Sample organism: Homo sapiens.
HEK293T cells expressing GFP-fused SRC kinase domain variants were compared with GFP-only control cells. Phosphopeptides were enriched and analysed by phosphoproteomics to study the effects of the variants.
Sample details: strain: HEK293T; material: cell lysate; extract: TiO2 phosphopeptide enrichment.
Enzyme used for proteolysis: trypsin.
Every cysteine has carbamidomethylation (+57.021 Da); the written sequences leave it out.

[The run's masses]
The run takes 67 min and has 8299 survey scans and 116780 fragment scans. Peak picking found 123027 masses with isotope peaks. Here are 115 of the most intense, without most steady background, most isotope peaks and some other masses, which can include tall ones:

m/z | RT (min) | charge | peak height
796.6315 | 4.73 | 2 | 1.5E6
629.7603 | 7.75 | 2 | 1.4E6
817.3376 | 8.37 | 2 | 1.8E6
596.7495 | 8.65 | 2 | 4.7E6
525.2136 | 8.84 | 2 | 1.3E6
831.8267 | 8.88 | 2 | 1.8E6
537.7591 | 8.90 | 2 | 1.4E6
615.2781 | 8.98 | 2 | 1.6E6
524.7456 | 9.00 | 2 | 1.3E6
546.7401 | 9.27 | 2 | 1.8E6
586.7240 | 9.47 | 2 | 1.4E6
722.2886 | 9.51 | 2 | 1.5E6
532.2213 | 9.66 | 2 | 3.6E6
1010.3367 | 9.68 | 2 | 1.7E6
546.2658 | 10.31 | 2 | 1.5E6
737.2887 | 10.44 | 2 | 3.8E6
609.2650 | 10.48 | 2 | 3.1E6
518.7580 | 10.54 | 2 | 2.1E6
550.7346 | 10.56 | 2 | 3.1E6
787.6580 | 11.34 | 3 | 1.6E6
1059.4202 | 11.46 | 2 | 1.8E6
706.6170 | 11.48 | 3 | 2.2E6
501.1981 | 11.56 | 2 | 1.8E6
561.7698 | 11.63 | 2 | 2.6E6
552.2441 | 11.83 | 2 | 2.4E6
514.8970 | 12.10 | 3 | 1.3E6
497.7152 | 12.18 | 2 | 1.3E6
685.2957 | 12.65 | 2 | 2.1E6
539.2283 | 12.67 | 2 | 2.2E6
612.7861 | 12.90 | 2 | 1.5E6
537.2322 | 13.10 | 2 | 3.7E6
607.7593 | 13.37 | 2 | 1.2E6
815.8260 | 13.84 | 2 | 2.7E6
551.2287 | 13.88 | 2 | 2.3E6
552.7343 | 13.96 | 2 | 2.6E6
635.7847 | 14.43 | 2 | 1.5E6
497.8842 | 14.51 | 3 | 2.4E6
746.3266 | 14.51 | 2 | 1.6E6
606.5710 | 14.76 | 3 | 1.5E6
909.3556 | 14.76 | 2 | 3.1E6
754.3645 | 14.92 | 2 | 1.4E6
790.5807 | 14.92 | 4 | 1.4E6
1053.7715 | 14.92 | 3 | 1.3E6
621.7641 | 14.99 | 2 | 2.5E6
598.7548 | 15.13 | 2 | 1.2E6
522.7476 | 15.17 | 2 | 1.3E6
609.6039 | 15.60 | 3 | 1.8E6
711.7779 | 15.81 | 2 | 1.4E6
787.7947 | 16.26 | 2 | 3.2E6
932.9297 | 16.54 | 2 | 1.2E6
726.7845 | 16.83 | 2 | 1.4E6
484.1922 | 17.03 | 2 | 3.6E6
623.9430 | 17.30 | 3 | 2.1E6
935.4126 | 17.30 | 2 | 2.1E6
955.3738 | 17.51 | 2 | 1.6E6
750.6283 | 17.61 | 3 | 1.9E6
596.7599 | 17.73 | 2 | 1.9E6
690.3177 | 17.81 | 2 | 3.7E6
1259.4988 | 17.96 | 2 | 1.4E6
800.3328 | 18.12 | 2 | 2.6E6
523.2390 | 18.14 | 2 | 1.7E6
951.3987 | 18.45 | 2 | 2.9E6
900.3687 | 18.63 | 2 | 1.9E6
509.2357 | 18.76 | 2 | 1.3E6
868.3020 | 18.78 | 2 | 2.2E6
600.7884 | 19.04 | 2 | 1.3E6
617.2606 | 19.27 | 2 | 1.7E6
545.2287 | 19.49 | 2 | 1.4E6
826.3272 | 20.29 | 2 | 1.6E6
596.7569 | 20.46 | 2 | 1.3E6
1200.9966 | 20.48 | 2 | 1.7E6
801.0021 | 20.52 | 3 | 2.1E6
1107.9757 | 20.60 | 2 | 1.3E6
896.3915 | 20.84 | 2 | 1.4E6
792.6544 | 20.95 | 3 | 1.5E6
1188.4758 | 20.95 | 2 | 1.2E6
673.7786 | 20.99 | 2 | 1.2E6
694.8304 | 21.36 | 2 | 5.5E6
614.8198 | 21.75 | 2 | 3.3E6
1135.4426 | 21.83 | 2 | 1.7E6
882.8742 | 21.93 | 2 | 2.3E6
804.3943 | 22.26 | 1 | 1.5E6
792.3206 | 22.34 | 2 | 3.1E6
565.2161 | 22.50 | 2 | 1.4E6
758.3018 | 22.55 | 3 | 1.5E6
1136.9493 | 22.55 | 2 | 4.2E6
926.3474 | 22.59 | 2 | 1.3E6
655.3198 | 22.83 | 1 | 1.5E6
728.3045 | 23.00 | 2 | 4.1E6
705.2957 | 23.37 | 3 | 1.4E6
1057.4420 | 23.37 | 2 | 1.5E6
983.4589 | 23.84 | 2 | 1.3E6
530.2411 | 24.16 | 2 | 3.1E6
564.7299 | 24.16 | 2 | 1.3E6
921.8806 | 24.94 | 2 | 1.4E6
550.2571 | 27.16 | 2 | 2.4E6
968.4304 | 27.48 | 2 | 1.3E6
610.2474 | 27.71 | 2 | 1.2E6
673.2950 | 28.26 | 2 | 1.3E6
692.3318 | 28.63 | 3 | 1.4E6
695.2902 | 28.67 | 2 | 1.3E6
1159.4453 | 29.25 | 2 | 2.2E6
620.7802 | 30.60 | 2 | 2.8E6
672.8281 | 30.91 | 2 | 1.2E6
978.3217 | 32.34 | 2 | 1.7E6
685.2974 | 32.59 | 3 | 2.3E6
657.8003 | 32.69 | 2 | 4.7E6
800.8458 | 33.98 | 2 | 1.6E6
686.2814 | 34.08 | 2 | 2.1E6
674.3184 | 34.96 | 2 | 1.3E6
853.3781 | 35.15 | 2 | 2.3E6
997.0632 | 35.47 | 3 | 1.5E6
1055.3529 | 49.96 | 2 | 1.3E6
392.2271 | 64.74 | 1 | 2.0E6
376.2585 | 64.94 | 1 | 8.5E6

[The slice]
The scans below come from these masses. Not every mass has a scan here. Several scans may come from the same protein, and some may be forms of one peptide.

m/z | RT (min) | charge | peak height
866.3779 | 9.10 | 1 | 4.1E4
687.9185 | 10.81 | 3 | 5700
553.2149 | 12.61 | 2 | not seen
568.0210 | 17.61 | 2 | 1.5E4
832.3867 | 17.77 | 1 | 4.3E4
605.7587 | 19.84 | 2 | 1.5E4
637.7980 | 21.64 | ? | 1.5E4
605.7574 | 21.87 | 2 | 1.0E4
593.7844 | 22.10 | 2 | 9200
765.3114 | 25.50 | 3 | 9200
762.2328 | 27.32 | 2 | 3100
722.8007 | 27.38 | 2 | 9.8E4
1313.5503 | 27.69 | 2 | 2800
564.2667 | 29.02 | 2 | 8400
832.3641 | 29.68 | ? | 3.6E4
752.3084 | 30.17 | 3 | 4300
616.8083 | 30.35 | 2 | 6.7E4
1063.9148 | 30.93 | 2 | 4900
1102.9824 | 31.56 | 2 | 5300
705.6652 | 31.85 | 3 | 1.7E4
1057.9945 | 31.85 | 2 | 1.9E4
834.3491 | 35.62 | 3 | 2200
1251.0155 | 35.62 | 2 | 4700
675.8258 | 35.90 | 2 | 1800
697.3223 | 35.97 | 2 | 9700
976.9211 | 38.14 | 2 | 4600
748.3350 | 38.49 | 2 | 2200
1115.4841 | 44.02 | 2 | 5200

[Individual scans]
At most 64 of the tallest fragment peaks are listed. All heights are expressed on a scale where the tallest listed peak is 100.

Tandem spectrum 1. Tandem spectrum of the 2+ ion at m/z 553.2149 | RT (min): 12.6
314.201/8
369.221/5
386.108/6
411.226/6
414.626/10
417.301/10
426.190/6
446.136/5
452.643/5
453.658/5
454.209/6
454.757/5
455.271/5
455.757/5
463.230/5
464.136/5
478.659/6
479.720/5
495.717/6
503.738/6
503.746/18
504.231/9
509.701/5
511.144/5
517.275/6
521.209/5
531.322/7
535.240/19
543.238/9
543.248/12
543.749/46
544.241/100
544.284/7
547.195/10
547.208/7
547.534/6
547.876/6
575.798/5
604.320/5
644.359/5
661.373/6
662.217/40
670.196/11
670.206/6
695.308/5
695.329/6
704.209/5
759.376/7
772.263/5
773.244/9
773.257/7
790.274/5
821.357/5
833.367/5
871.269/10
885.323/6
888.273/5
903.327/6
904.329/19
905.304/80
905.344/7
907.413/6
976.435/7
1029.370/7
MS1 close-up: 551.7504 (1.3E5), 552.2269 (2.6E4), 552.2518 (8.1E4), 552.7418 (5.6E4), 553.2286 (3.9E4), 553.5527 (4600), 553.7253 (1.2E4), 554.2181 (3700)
Candidate sequences:
#1 SIDQDY(+79.97)ER 99%
Protein: Tight junction protein 2 (TJP2, Q9UDY2)
Assigned peaks: 547.195 [y3+]; 662.217 [y4+]; 790.274 [y5+]; 905.304 [y6+]; 509.701 [y7++]; 772.263 [y5-H2O+]; 773.244 [y5-NH3+]; 888.273 [y6-NH3+]; 504.231 [p-H3PO4++]

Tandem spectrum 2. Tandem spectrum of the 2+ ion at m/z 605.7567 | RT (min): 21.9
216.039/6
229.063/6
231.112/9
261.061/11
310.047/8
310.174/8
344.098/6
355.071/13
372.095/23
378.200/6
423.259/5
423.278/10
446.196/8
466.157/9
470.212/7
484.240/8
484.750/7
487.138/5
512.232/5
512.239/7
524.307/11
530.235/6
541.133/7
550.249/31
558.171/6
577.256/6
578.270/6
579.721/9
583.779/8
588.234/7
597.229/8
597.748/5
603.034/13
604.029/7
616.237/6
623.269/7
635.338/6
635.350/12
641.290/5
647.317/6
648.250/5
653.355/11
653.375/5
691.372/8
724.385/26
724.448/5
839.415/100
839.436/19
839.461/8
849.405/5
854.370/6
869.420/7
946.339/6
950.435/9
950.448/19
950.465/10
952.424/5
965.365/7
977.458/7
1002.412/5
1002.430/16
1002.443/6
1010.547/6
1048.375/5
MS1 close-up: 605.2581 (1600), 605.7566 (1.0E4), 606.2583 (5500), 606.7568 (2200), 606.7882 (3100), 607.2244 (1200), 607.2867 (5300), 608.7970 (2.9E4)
Candidate sequences:
#1 Y(+79.97)QDAETLYK 99%
Protein: Kinesin light chain 2 (KLC2, Q9H0B6)
Assigned peaks: 310.174 [y2+]; 423.259 [y3+]; 524.307 [y4+]; 653.355 [y5+]; 724.385 [y6+]; 839.415 [y7+]; 484.240 [y8++]; 372.095 [b2+]; 635.338 [y5-H2O+]; 950.448 [y8-NH3+]; 355.071 [b2-NH3+]; 541.133 [b4-NH3+]; 216.039 [a1+]; 344.098 [a2+]; 378.200 [TLY internal]

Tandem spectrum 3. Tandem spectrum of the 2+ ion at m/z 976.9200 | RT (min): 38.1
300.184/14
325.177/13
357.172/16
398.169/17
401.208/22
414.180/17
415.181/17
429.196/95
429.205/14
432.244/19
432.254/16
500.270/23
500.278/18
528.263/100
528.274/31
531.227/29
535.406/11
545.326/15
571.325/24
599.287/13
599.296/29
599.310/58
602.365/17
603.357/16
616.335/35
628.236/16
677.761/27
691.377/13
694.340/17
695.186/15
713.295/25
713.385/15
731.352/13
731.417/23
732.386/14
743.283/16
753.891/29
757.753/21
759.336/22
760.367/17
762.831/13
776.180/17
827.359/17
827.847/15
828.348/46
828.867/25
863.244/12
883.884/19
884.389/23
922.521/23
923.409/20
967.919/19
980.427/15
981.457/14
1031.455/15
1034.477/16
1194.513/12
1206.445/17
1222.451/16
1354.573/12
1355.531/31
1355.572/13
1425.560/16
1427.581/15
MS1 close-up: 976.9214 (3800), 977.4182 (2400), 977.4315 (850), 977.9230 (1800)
Candidate sequences:
#1 ADIEVACYGY(+79.97)EGIDAVK 95%
Protein: Eukaryotic translation initiation factor 2 subunit 1 (EIF2S1, P05198)
Assigned peaks: 432.244 [y4+]; 545.326 [y5+]; 1031.455 [y9+]; 1194.513 [y10+]; 677.761 [y11++]; 1425.560 [y12+]; 713.295 [y12++]; 762.831 [y13++]; 827.359 [y14++]; 883.884 [y15++]; 429.196 [b4+]; 528.263 [b5+]; 599.310 [b6+]; 759.336 [b7+]; 1222.451 [b10+]; 713.385 [y7-H2O+]; 500.270 [a5+]; 967.919 [p-H2O++]; 415.181 [EGID internal]; 884.389 [y15++ iso1]

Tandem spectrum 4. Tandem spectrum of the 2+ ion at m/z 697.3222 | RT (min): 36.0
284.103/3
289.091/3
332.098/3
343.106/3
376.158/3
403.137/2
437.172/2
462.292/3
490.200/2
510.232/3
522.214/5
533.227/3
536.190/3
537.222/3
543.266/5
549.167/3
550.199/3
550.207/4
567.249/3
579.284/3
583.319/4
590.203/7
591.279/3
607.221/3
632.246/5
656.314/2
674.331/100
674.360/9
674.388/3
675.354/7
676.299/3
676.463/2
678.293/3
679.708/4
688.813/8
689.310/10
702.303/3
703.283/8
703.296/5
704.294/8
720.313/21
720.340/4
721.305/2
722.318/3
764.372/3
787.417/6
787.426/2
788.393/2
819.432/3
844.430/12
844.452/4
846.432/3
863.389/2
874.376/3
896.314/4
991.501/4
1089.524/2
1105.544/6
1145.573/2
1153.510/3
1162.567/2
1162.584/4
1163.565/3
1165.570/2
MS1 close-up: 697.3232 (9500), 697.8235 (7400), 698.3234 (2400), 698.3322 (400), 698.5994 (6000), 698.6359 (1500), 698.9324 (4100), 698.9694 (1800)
Candidate sequences:
#1 ACGNFGIPCELR 99%
Protein: Bifunctional phosphoribosylaminoimidazole carboxylase/phosphoribosylaminoimidazole succinocarboxamide synthetase (PAICS, P22234)
Assigned peaks: 674.331 [y5+]; 787.417 [y6+]; 844.430 [y7+]; 991.501 [y8+]; 1105.544 [y9+]; 1162.567 [y10+]; 289.091 [b3+]; 403.137 [b4+]; 550.207 [b5+]; 607.221 [b6+]; 720.313 [b7+]; 656.314 [y5-H2O+]; 590.203 [b6-NH3+]; 702.303 [b7-H2O+]; 703.283 [b7-NH3+]; 522.214 [a5+]; 688.813 [p-NH3++]; 376.158 [GNFG internal]; 689.310 [p-NH3++ iso1]; 1163.565 [y10+ iso1]

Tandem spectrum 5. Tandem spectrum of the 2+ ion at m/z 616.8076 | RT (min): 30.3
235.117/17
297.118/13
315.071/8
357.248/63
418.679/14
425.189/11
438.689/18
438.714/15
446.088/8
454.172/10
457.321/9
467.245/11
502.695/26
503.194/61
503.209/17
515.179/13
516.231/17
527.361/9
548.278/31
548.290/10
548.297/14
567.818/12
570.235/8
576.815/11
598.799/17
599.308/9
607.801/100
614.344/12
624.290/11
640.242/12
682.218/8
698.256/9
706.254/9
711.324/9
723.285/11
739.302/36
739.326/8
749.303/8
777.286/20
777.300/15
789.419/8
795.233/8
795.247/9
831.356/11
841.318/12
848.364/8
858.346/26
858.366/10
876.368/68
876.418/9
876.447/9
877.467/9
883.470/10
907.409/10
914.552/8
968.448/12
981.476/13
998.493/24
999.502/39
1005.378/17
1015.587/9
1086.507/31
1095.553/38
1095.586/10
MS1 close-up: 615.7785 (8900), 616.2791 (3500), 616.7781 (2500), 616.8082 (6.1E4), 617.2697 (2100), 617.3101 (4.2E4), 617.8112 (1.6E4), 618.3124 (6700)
Candidate sequences:
#1 HPDIY(+79.97)AVPIK 99%
Protein: Tight junction protein 2 (TJP2, Q9UDY2)
Assigned peaks: 357.248 [y3+]; 527.361 [y5+]; 883.470 [y7+]; 998.493 [y8+]; 1095.553 [y9+]; 548.278 [y9++]; 235.117 [b2+]; 706.254 [b5+]; 777.300 [b6+]; 876.368 [b7+]; 438.689 [b7++]; 1086.507 [b9+]; 981.476 [y8-NH3+]; 858.346 [b7-H2O+]; 749.303 [a6+]; 567.818 [p-H3PO4++]; 607.801 [p-H2O++]; 640.242 [PDIY(+79.97)A internal]

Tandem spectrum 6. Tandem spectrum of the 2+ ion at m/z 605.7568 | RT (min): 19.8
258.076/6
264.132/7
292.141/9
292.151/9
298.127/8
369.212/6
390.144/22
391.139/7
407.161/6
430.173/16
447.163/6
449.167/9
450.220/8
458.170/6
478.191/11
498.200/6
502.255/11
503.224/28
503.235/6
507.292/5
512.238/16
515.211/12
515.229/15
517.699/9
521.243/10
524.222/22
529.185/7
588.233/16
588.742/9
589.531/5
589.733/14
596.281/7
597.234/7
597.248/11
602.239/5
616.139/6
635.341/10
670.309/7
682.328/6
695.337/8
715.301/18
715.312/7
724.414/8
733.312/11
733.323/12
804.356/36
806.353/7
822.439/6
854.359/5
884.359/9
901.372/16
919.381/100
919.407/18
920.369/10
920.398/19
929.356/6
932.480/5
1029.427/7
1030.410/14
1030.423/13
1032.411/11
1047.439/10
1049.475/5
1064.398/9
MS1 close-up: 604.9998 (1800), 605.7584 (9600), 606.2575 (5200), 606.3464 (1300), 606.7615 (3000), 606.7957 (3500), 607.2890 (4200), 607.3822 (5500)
Candidate sequences:
#1 YQDAETLY(+79.97)K 99%
Protein: Kinesin light chain 2 (KLC2, Q9H0B6)
Assigned peaks: 390.144 [y2+]; 503.224 [y3+]; 733.312 [y5+]; 804.356 [y6+]; 919.381 [y7+]; 1047.439 [y8+]; 524.222 [y8++]; 407.161 [b3+]; 478.191 [b4+]; 1064.398 [b8+]; 715.301 [y5-H2O+]; 901.372 [y7-H2O+]; 1029.427 [y8-H2O+]; 1030.410 [y8-NH3+]; 515.211 [y8-H2O++]; 264.132 [a2+]; 597.248 [p-NH3++]; 458.170 [TLY(+79.97) internal]

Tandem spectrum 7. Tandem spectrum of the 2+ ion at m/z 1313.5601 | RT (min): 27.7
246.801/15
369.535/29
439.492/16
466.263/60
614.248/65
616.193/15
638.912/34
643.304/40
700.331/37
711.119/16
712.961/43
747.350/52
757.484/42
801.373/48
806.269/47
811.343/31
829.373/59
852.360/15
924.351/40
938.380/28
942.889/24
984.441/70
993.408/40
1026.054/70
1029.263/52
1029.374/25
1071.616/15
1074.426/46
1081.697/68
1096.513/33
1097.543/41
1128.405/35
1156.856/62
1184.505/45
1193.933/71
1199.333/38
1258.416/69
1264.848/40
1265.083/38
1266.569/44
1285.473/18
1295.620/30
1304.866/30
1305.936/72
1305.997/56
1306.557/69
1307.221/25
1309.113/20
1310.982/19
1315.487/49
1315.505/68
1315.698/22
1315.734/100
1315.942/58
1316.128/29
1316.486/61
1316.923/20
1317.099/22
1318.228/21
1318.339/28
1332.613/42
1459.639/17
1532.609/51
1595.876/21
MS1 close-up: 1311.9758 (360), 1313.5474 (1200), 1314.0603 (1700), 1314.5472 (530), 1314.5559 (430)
Candidate sequences:
#1 GTEAGQVGEPGIPTGEAGPSCSSAS(+79.97)DK 20%
#2 GTEAGQVGEPGIPTGEAGPSCSS(+79.97)ASDK 20%
#3 GTEAGQVGEPGIPTGEAGPSCS(+79.97)SASDK 10%
Protein: Protein phosphatase 1G (PPM1G, O15355), if the peptide is right
Assigned peaks for the first candidate: 643.304 [b7+]; 700.331 [b8+]; 829.373 [b9+]; 1096.513 [b12+]; 1128.405 [y11-H2O+]; 1258.416 [y12-NH3+]; 811.343 [b9-H2O+]; 801.373 [a9+]

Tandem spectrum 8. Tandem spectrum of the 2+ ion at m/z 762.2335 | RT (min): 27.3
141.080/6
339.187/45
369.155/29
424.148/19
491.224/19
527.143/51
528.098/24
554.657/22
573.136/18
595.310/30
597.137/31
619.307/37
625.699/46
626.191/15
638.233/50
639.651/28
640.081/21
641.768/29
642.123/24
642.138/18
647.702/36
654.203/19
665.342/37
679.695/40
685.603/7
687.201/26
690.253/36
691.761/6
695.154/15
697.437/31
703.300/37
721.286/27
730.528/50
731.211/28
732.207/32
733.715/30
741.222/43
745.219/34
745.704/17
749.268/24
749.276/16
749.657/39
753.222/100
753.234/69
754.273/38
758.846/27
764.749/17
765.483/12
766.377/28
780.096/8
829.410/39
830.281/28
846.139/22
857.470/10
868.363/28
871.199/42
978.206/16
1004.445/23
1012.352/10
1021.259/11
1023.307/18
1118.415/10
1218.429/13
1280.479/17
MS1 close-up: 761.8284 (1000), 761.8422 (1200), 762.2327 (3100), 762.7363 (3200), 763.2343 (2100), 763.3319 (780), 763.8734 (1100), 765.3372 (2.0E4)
Candidate sequences: unassigned

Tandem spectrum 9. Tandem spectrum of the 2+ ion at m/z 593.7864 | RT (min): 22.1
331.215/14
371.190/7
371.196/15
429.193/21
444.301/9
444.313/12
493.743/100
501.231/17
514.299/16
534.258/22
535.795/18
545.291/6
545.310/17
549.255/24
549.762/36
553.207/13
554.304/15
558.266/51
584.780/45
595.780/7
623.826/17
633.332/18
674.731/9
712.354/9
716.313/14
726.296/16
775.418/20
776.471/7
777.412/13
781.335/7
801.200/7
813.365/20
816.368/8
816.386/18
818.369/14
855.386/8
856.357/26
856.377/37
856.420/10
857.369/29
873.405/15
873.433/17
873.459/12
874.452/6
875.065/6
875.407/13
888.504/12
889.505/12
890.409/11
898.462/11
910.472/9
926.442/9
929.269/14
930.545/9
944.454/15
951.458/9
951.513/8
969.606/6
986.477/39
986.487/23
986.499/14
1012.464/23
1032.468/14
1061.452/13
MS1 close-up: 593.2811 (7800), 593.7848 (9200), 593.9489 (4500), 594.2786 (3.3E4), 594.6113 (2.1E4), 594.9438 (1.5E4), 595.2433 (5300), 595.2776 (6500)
Candidate sequences:
#1 AELGEY(+79.97)IRR 99%
Protein: Cytoplasmic dynein 1 heavy chain 1 (DYNC1H1, Q14204)
Assigned peaks: 331.215 [y2+]; 444.301 [y3+]; 816.368 [y5+]; 873.405 [y6+]; 986.487 [y7+]; 493.743 [y7++]; 558.266 [y8++]; 371.190 [b4+]; 856.357 [b7+]; 1012.464 [b8+]; 855.386 [y6-H2O+]; 856.377 [y6-NH3+]; 549.255 [y8-H2O++]; 549.762 [y8-NH3++]; 584.780 [p-H2O++]

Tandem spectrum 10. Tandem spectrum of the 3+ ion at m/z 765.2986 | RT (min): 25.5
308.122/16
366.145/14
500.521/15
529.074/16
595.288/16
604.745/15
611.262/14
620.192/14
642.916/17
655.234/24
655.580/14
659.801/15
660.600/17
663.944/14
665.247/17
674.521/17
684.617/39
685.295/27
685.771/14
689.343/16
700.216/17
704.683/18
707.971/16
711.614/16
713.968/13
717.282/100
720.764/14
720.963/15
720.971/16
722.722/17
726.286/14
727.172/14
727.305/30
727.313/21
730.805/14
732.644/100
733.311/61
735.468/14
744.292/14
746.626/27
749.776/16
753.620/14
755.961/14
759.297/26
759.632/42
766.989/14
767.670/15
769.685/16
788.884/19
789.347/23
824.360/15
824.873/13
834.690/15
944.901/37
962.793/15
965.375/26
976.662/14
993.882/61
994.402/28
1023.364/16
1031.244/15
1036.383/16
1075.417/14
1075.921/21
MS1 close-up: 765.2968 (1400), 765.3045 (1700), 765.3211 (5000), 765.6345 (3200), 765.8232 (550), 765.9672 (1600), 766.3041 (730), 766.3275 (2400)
Candidate sequences:
#1 GSYGS(+79.97)DAEEEEYRQQLSEH 40%
#2 GSYGSDAEEEEYRQQLS(+79.97)EH 25%
Protein: Tight junction protein 2 (TJP2, Q9UDY2), if the peptide is right
Assigned peaks for the first candidate: 659.801 [y10++]; 824.360 [y13++]; 965.375 [y15++]; 993.882 [y16++]; 1075.417 [y17++]; 717.282 [y17+++]; 308.122 [b3+]; 944.901 [y16-H3PO4++]; 732.644 [p-H3PO4+++]; 759.297 [p-H2O+++]; 759.632 [p-H2O+++ iso1]; 1075.921 [y17++ iso1]

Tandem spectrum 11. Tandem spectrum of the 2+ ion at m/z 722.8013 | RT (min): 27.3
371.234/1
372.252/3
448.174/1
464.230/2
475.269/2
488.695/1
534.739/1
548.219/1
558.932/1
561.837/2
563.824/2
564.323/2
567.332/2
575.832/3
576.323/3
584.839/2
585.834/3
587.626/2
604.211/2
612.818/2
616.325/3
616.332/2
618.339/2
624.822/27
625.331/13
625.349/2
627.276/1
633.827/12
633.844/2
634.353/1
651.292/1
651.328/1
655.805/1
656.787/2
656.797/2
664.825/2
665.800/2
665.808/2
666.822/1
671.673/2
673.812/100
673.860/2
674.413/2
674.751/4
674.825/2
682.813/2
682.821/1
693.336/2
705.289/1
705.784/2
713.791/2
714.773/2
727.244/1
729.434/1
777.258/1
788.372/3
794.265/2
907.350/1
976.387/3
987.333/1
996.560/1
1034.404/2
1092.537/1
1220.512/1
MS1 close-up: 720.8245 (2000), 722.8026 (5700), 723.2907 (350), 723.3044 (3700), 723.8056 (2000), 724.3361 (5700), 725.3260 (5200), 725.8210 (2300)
Candidate sequences:
#1 DMGSRDS(+79.97)ASSVPR 30%
#2 DMGSRDSASS(+79.97)VPR 25%
#3 DMGS(+79.97)RDSASSVPR 25%
Protein: tRNA (carboxymethyluridine(34)-5-O)-methyltransferase ALKBH8 (ALKBH8, Q96BT7), if the peptide is right
Assigned peaks for the first candidate: 371.234 [y3+]; 616.332 [y6+]; 987.333 [b9+]; 976.387 [b10-H3PO4+]; 488.695 [b10-H3PO4++]; 673.812 [p-H3PO4++]; 713.791 [p-H2O++]

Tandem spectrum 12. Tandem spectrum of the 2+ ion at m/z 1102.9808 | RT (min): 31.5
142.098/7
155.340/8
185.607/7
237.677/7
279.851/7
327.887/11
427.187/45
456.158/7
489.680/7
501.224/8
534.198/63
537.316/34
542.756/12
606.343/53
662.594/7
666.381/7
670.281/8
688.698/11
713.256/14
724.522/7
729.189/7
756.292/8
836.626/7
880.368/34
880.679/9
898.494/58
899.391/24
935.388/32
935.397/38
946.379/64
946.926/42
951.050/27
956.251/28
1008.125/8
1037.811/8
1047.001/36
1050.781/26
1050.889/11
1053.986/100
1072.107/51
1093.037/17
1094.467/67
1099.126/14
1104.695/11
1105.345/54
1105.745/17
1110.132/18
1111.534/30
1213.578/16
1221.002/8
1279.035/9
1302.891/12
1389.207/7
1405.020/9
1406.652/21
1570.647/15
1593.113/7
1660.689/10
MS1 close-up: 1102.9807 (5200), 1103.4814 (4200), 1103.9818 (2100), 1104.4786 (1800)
Candidate sequences:
#1 APEEGDAEVMQLGSSS(+79.97)PPPAR 75%
#2 APEEGDAEVMQLGSS(+79.97)SPPPAR 10%
#3 APEEGDAEVMQLGS(+79.97)SSPPPAR 5%
Protein: PWWP domain-containing protein 2B (PWWP2B, Q6NUJ5)
Assigned peaks for the first candidate: 537.316 [y5+]; 935.397 [y9+]; 1406.652 [y13+]; 427.187 [b4+]; 670.281 [b7+]; 606.343 [y6-H3PO4+]; 880.368 [b9-H2O+]; 1570.647 [b16-H3PO4+]; 1053.986 [p-H3PO4++]; 1094.467 [p-NH3++]

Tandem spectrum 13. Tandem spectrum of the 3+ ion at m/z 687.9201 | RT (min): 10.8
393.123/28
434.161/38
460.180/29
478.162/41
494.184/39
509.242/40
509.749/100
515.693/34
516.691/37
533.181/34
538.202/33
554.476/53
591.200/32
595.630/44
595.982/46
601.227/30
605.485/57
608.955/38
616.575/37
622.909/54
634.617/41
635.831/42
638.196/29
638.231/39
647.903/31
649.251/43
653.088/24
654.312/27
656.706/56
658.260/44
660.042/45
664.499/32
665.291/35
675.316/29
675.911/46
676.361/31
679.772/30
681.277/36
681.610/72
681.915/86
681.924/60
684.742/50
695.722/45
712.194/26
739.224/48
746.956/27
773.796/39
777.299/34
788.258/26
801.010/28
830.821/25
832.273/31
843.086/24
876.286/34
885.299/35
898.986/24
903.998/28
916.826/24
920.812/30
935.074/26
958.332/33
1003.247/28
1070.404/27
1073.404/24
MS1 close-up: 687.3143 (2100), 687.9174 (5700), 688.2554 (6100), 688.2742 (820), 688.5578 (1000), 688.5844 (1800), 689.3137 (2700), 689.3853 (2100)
Candidate sequences:
#1 RHQYSDY(+79.97)DY(+79.97)HSSSEK 65%
#2 RHQY(+79.97)SDYDY(+79.97)HSSSEK 15%
Protein: Tight junction protein 2 (TJP2, Q9UDY2), if the peptide is right
Assigned peaks for the first candidate: 516.691 [y8++]; 638.196 [y9++]; 695.722 [y10++]; 739.224 [y11++]; 515.693 [b7++]; 958.332 [b14++]; 876.286 [y13-NH3++]; 654.312 [b5-H2O+]; 885.299 [b13-NH3++]; 681.915 [p-H2O+++]

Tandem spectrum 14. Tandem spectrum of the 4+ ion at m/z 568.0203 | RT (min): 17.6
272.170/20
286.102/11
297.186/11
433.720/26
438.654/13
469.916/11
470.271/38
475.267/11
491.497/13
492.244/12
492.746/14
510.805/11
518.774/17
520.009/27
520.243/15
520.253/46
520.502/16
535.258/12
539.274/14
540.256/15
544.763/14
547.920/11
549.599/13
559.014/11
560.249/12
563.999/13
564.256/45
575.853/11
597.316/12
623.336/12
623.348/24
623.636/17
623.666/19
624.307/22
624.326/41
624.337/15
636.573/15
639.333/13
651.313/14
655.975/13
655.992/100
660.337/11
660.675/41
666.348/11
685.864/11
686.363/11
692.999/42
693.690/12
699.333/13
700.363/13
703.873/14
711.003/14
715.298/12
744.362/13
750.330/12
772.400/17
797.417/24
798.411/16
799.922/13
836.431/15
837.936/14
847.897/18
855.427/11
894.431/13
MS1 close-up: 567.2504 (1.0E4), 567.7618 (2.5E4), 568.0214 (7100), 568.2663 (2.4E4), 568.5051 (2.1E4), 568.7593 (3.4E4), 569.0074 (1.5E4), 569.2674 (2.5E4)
Candidate sequences:
#1 SSEPVQHEESIRKPS(+79.97)PEPR 60%
#2 SSEPVQHEES(+79.97)IRKPSPEPR 25%
Protein: Tight junction protein 2 (TJP2, Q9UDY2)
Assigned peaks for the first candidate: 272.170 [y2+]; 547.920 [y13+++]; 623.636 [y15+++]; 655.992 [y16+++]; 492.244 [y16++++]; 703.873 [y12-H3PO4++]; 744.362 [y12-NH3++]; 772.400 [y13-H3PO4++]; 836.431 [y14-H3PO4++]; 286.102 [b3-H2O+]

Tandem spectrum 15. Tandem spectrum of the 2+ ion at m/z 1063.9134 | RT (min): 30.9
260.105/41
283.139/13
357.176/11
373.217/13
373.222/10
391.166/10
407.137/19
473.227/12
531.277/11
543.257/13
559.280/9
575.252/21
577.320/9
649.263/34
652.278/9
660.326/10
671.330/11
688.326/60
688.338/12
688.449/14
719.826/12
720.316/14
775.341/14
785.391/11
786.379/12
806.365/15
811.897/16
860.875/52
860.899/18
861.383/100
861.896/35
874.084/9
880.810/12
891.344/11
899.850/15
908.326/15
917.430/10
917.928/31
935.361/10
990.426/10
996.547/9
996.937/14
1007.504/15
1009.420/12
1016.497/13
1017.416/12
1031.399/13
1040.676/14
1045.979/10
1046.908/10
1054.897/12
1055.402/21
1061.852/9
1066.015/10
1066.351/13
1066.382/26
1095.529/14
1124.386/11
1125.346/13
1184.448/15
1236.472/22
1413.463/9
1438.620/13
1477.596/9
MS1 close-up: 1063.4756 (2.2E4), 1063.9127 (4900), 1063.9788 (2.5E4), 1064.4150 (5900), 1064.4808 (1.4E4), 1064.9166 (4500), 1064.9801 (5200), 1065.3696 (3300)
Candidate sequences:
#1 MQM(+15.99)LEDEDDLAY(+79.97)AETEK 75%
#2 MQM(+15.99)LEDEDDLAYAET(+79.97)EK 10%
Protein: Cytoplasmic dynein 1 heavy chain 1 (DYNC1H1, Q14204)
Assigned peaks for the first candidate: 891.344 [y7+]; 260.105 [b2+]; 407.137 [b3+]; 649.263 [b5+]; 1236.472 [b10+]; 1054.897 [p-H2O++]; 1055.402 [p-NH3++]

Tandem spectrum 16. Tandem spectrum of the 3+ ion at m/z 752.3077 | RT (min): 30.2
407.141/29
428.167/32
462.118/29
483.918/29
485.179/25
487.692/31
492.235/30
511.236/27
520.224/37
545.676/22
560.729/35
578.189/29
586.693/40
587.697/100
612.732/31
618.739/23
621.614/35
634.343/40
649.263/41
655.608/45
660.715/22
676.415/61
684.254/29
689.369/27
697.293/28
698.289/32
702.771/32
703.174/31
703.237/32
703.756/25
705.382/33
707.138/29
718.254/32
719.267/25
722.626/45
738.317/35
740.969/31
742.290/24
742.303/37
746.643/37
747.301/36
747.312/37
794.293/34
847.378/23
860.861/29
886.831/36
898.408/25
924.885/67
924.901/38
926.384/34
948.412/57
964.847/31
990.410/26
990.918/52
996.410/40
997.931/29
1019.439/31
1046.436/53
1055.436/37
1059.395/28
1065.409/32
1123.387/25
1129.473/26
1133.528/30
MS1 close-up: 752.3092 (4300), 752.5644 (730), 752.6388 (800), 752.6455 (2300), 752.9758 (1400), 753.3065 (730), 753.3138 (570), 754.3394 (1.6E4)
Candidate sequences:
#1 M(+15.99)QMLEDEDDLAY(+79.97)AETEKK 80%
#2 MQM(+15.99)LEDEDDLAY(+79.97)AETEKK 15%
Protein: Cytoplasmic dynein 1 heavy chain 1 (DYNC1H1, Q14204)
Assigned peaks for the first candidate: 634.343 [y5+]; 705.382 [y6+]; 948.412 [y7+]; 1019.439 [y8+]; 924.901 [y15++]; 990.410 [y16++]; 407.141 [b3+]; 520.224 [b4+]; 649.263 [b5+]; 1123.387 [b9+]; 1059.395 [b9-CH4SO+]; 746.643 [p-NH3+++]; 990.918 [y16++ iso1]

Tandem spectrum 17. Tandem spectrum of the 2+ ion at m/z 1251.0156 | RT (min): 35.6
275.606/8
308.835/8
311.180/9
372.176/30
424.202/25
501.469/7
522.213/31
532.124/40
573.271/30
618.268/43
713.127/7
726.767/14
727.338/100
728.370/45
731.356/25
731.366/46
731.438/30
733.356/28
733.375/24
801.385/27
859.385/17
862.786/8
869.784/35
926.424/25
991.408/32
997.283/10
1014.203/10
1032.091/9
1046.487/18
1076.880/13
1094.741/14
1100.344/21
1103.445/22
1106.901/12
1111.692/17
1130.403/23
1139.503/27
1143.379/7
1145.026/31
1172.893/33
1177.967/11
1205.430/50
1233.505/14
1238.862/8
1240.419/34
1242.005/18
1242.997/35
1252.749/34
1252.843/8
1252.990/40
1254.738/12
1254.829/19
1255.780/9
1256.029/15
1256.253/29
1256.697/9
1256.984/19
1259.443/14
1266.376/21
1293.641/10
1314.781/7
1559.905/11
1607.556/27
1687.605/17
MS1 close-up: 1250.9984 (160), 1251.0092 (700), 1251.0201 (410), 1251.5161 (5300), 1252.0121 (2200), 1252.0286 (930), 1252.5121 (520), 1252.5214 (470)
Candidate sequences:
#1 VNFCPLPSEQCY(+79.97)QAPGGPEDR 65%
#2 VNFCPLPS(+79.97)EQCYQAPGGPEDR 25%
Protein: Thyroid receptor-interacting protein 6 (TRIP6, Q15654)
Assigned peaks for the first candidate: 573.271 [y5+]; 727.338 [y7+]; 926.424 [y9+]; 618.268 [b5+]; 731.356 [b6+]; 1242.005 [p-H2O++]

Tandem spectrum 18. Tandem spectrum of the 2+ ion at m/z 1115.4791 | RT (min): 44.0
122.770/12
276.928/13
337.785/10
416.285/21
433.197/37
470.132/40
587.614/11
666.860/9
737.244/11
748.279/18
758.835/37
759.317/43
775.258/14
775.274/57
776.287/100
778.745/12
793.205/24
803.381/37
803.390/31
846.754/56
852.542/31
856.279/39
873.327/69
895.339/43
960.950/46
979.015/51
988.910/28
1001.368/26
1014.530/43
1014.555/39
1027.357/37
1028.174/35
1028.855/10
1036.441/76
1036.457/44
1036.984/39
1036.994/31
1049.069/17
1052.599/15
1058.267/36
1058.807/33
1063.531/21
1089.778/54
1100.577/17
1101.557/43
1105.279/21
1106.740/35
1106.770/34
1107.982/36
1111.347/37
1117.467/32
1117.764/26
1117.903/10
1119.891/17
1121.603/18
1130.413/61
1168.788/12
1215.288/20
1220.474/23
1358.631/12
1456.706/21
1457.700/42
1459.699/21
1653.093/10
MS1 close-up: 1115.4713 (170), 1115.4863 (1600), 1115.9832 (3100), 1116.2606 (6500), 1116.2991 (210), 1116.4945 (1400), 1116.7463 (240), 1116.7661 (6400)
Candidate sequences:
#1 SAPY(+79.97)EFPEESPIEQLEER 90%
Protein: AMP deaminase 2 (AMPD2, Q01433)
Assigned peaks: 433.197 [y3+]; 803.390 [y6+]; 1100.577 [y9+]; 1358.631 [y11+]; 1036.441 [y16++]; 775.274 [b6+]; 1001.368 [b8+]; 1130.413 [b9+]

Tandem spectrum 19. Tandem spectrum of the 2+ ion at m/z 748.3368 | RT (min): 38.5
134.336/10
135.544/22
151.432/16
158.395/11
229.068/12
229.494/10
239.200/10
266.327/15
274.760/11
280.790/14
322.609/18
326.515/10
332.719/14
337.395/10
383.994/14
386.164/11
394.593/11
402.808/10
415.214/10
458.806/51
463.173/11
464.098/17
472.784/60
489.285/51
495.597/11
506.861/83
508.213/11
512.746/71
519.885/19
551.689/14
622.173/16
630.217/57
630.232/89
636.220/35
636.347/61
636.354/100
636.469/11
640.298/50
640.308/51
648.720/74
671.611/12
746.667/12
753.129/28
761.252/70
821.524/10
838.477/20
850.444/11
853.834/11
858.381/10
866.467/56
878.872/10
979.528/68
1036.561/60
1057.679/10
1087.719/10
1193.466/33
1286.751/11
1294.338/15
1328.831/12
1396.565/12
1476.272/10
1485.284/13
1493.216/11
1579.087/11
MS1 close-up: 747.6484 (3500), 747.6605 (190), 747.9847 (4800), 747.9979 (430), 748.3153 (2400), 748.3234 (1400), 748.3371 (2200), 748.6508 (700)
Candidate sequences:
#1 TDY(+79.97)GLMVFADKR 99%
Protein: General transcription and DNA repair factor IIH helicase subunit XPD (ERCC2, P18074)
Assigned peaks: 489.285 [y4+]; 636.347 [y5+]; 866.467 [y7+]; 979.528 [y8+]; 1036.561 [y9+]; 640.298 [y10++]; 630.217 [b5+]; 761.252 [b6+]; 1193.466 [b10+]

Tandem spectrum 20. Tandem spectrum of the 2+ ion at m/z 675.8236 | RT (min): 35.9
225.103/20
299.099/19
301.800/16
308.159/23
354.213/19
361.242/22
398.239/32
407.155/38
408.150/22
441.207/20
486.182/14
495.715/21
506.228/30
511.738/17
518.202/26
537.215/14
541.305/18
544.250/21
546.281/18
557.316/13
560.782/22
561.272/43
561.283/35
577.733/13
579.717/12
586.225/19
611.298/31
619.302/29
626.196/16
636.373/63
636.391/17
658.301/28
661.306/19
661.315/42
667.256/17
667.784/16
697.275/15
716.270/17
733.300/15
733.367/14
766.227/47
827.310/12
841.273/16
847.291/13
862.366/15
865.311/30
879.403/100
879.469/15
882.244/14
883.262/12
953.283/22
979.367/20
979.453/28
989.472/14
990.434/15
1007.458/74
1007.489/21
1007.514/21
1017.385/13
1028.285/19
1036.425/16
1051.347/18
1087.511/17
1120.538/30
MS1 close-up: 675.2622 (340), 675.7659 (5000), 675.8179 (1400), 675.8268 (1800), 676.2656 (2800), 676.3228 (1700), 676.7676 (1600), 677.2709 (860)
Candidate sequences:
#1 ETLQY(+79.97)FQTLK 99%
Protein: Geranylgeranyl transferase type-2 subunit alpha (RABGGTA, Q92696)
Assigned peaks: 361.242 [y3+]; 636.373 [y5+]; 879.403 [y6+]; 1007.458 [y7+]; 1120.538 [y8+]; 560.782 [y8++]; 611.298 [y9++]; 862.366 [y6-NH3+]; 990.434 [y7-NH3+]; 495.715 [y7-NH3++]; 586.225 [TLQY(+79.97) internal]

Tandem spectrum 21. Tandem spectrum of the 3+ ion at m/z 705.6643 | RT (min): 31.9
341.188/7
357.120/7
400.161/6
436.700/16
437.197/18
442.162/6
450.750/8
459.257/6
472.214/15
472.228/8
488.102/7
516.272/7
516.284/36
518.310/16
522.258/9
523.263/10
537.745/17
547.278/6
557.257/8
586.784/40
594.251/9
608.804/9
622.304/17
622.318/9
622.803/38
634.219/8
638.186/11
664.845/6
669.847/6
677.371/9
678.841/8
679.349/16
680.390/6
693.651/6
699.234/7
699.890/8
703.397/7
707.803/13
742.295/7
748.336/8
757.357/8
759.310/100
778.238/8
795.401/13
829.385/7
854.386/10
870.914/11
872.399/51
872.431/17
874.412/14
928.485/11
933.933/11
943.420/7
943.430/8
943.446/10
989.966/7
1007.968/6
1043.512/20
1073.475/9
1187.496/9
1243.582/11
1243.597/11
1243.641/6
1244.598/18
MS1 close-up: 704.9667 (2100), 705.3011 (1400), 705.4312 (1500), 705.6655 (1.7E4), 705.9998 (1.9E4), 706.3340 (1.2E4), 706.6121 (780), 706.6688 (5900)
Candidate sequences:
#1 TFLRPSPEDEAIY(+79.97)GPNTK 99%
Protein: Tight junction protein 2 (TJP2, Q9UDY2)
Assigned peaks: 459.257 [y4+]; 516.272 [y5+]; 759.310 [y6+]; 872.399 [y7+]; 436.700 [y7++]; 943.430 [y8+]; 472.214 [y8++]; 1187.496 [y10+]; 594.251 [y10++]; 933.933 [y16++]; 518.310 [b4+]; 928.485 [b8+]; 1043.512 [b9+]; 522.258 [b9++]; 586.784 [b10++]; 1243.597 [b11+]; 622.304 [b11++]; 678.841 [b12++]; 742.295 [y6-NH3+]; 854.386 [y7-H2O+]; 669.847 [b12-H2O++]; 357.120 [IY(+79.97) internal]

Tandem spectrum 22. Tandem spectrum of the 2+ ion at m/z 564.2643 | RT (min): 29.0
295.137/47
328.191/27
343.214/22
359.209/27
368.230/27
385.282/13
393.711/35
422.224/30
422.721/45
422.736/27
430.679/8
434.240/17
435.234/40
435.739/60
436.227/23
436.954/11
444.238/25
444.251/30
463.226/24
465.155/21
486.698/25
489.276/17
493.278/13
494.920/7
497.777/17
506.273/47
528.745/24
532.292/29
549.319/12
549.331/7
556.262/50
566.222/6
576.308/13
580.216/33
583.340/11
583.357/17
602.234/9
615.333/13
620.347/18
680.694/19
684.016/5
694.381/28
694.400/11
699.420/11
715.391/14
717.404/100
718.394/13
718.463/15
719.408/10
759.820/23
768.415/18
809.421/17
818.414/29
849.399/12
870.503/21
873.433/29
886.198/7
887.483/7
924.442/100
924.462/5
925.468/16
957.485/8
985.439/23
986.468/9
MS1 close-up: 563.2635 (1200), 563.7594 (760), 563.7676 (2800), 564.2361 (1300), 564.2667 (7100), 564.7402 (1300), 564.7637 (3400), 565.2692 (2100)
Candidate sequences:
#1 AATS(+79.97)PALFNR 90%
#2 AAT(+79.97)SPALFNR 5%
Protein: Cytoplasmic dynein 1 heavy chain 1 (DYNC1H1, Q14204)
Assigned peaks for the first candidate: 436.227 [y3+]; 549.319 [y4+]; 620.347 [y5+]; 717.404 [y6+]; 359.209 [y6++]; 985.439 [y8+]; 528.745 [y9++]; 532.292 [y4-NH3+]; 393.711 [y7-H3PO4++]; 887.483 [y8-H3PO4+]; 444.238 [y8-H3PO4++]

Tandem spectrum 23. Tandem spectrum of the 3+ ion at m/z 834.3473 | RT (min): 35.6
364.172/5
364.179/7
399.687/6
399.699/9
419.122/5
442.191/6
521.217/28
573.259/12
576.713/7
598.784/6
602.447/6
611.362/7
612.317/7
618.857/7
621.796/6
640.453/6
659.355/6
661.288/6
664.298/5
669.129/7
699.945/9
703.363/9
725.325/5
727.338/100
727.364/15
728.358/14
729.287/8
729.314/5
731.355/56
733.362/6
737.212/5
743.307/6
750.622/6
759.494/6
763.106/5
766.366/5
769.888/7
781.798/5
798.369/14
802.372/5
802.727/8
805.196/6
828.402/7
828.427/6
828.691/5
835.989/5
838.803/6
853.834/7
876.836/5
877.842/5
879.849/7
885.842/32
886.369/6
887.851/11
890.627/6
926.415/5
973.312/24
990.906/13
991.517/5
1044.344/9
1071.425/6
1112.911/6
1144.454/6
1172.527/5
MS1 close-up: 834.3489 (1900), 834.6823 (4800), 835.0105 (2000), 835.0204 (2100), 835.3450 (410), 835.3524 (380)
Candidate sequences:
#1 VNFCPLPSEQCY(+79.97)QAPGGPEDR 98%
Protein: Thyroid receptor-interacting protein 6 (TRIP6, Q15654)
Assigned peaks: 573.259 [y5+]; 727.338 [y7+]; 364.172 [y7++]; 798.369 [y8+]; 399.687 [y8++]; 926.415 [y9+]; 729.287 [y12++]; 885.842 [y15++]; 990.906 [y17++]; 1144.454 [y19++]; 521.217 [b4+]; 731.355 [b6+]; 828.402 [b7+]; 1172.527 [b10+]; 576.713 [y10-NH3++]; 876.836 [y15-H2O++]; 442.191 [PSEQ internal]

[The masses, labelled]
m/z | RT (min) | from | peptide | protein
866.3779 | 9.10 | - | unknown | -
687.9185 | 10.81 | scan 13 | RHQYSDY(+79.97)DY(+79.97)HSSSEK (uncertain) | TJP2, if the peptide is right
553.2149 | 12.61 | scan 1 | SIDQDY(+79.97)ER | TJP2
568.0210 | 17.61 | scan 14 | SSEPVQHEESIRKPS(+79.97)PEPR (site uncertain) | TJP2
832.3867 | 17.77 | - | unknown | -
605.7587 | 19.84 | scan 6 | YQDAETLY(+79.97)K | KLC2
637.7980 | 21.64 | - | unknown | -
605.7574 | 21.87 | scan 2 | Y(+79.97)QDAETLYK | KLC2
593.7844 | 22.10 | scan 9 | AELGEY(+79.97)IRR | DYNC1H1
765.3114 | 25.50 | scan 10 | GSYGS(+79.97)DAEEEEYRQQLSEH (only a guess) | TJP2, if the peptide is right
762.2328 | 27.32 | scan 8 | unknown | -
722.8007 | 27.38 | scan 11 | DMGSRDS(+79.97)ASSVPR (only a guess) | ALKBH8, if the peptide is right
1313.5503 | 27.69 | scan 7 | GTEAGQVGEPGIPTGEAGPSCSSAS(+79.97)DK (only a guess) | PPM1G, if the peptide is right
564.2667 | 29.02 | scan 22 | AATS(+79.97)PALFNR (site uncertain) | DYNC1H1
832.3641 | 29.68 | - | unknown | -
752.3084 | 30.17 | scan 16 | M(+15.99)QMLEDEDDLAY(+79.97)AETEKK (site uncertain) | DYNC1H1
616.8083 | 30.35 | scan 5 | HPDIY(+79.97)AVPIK | TJP2
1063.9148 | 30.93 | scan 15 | MQM(+15.99)LEDEDDLAY(+79.97)AETEK (site uncertain) | DYNC1H1
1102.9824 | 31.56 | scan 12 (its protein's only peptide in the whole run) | APEEGDAEVMQLGSSS(+79.97)PPPAR (site uncertain) | PWWP2B (rests on one peptide)
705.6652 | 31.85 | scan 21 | TFLRPSPEDEAIY(+79.97)GPNTK | TJP2
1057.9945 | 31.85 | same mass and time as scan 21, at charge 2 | TFLRPSPEDEAIY(+79.97)GPNTK | TJP2
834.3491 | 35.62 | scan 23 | VNFCPLPSEQCY(+79.97)QAPGGPEDR | TRIP6
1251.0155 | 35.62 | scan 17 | VNFCPLPSEQCY(+79.97)QAPGGPEDR (site uncertain) | TRIP6
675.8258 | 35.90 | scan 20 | ETLQY(+79.97)FQTLK | RABGGTA
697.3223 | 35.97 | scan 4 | ACGNFGIPCELR | PAICS
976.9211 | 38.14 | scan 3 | ADIEVACYGY(+79.97)EGIDAVK | EIF2S1
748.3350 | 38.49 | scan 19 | TDY(+79.97)GLMVFADKR | ERCC2
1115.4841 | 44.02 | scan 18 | SAPY(+79.97)EFPEESPIEQLEER | AMPD2

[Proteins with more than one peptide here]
- Scans 1, 5, 14 and 21: 4 peptides of Tight junction protein 2 (TJP2, Q9UDY2). These scans cover residues 244-251, 494-511, 952-970 and 1114-1123 of its 1190 residues. Scans 10 and 13 may belong here too.
- Scans 9, 15, 16 and 22: 4 peptides of Cytoplasmic dynein 1 heavy chain 1 (DYNC1H1, Q14204). These scans cover residues 2512-2520, 3079-3088 and 4346-4363 of its 4646 residues.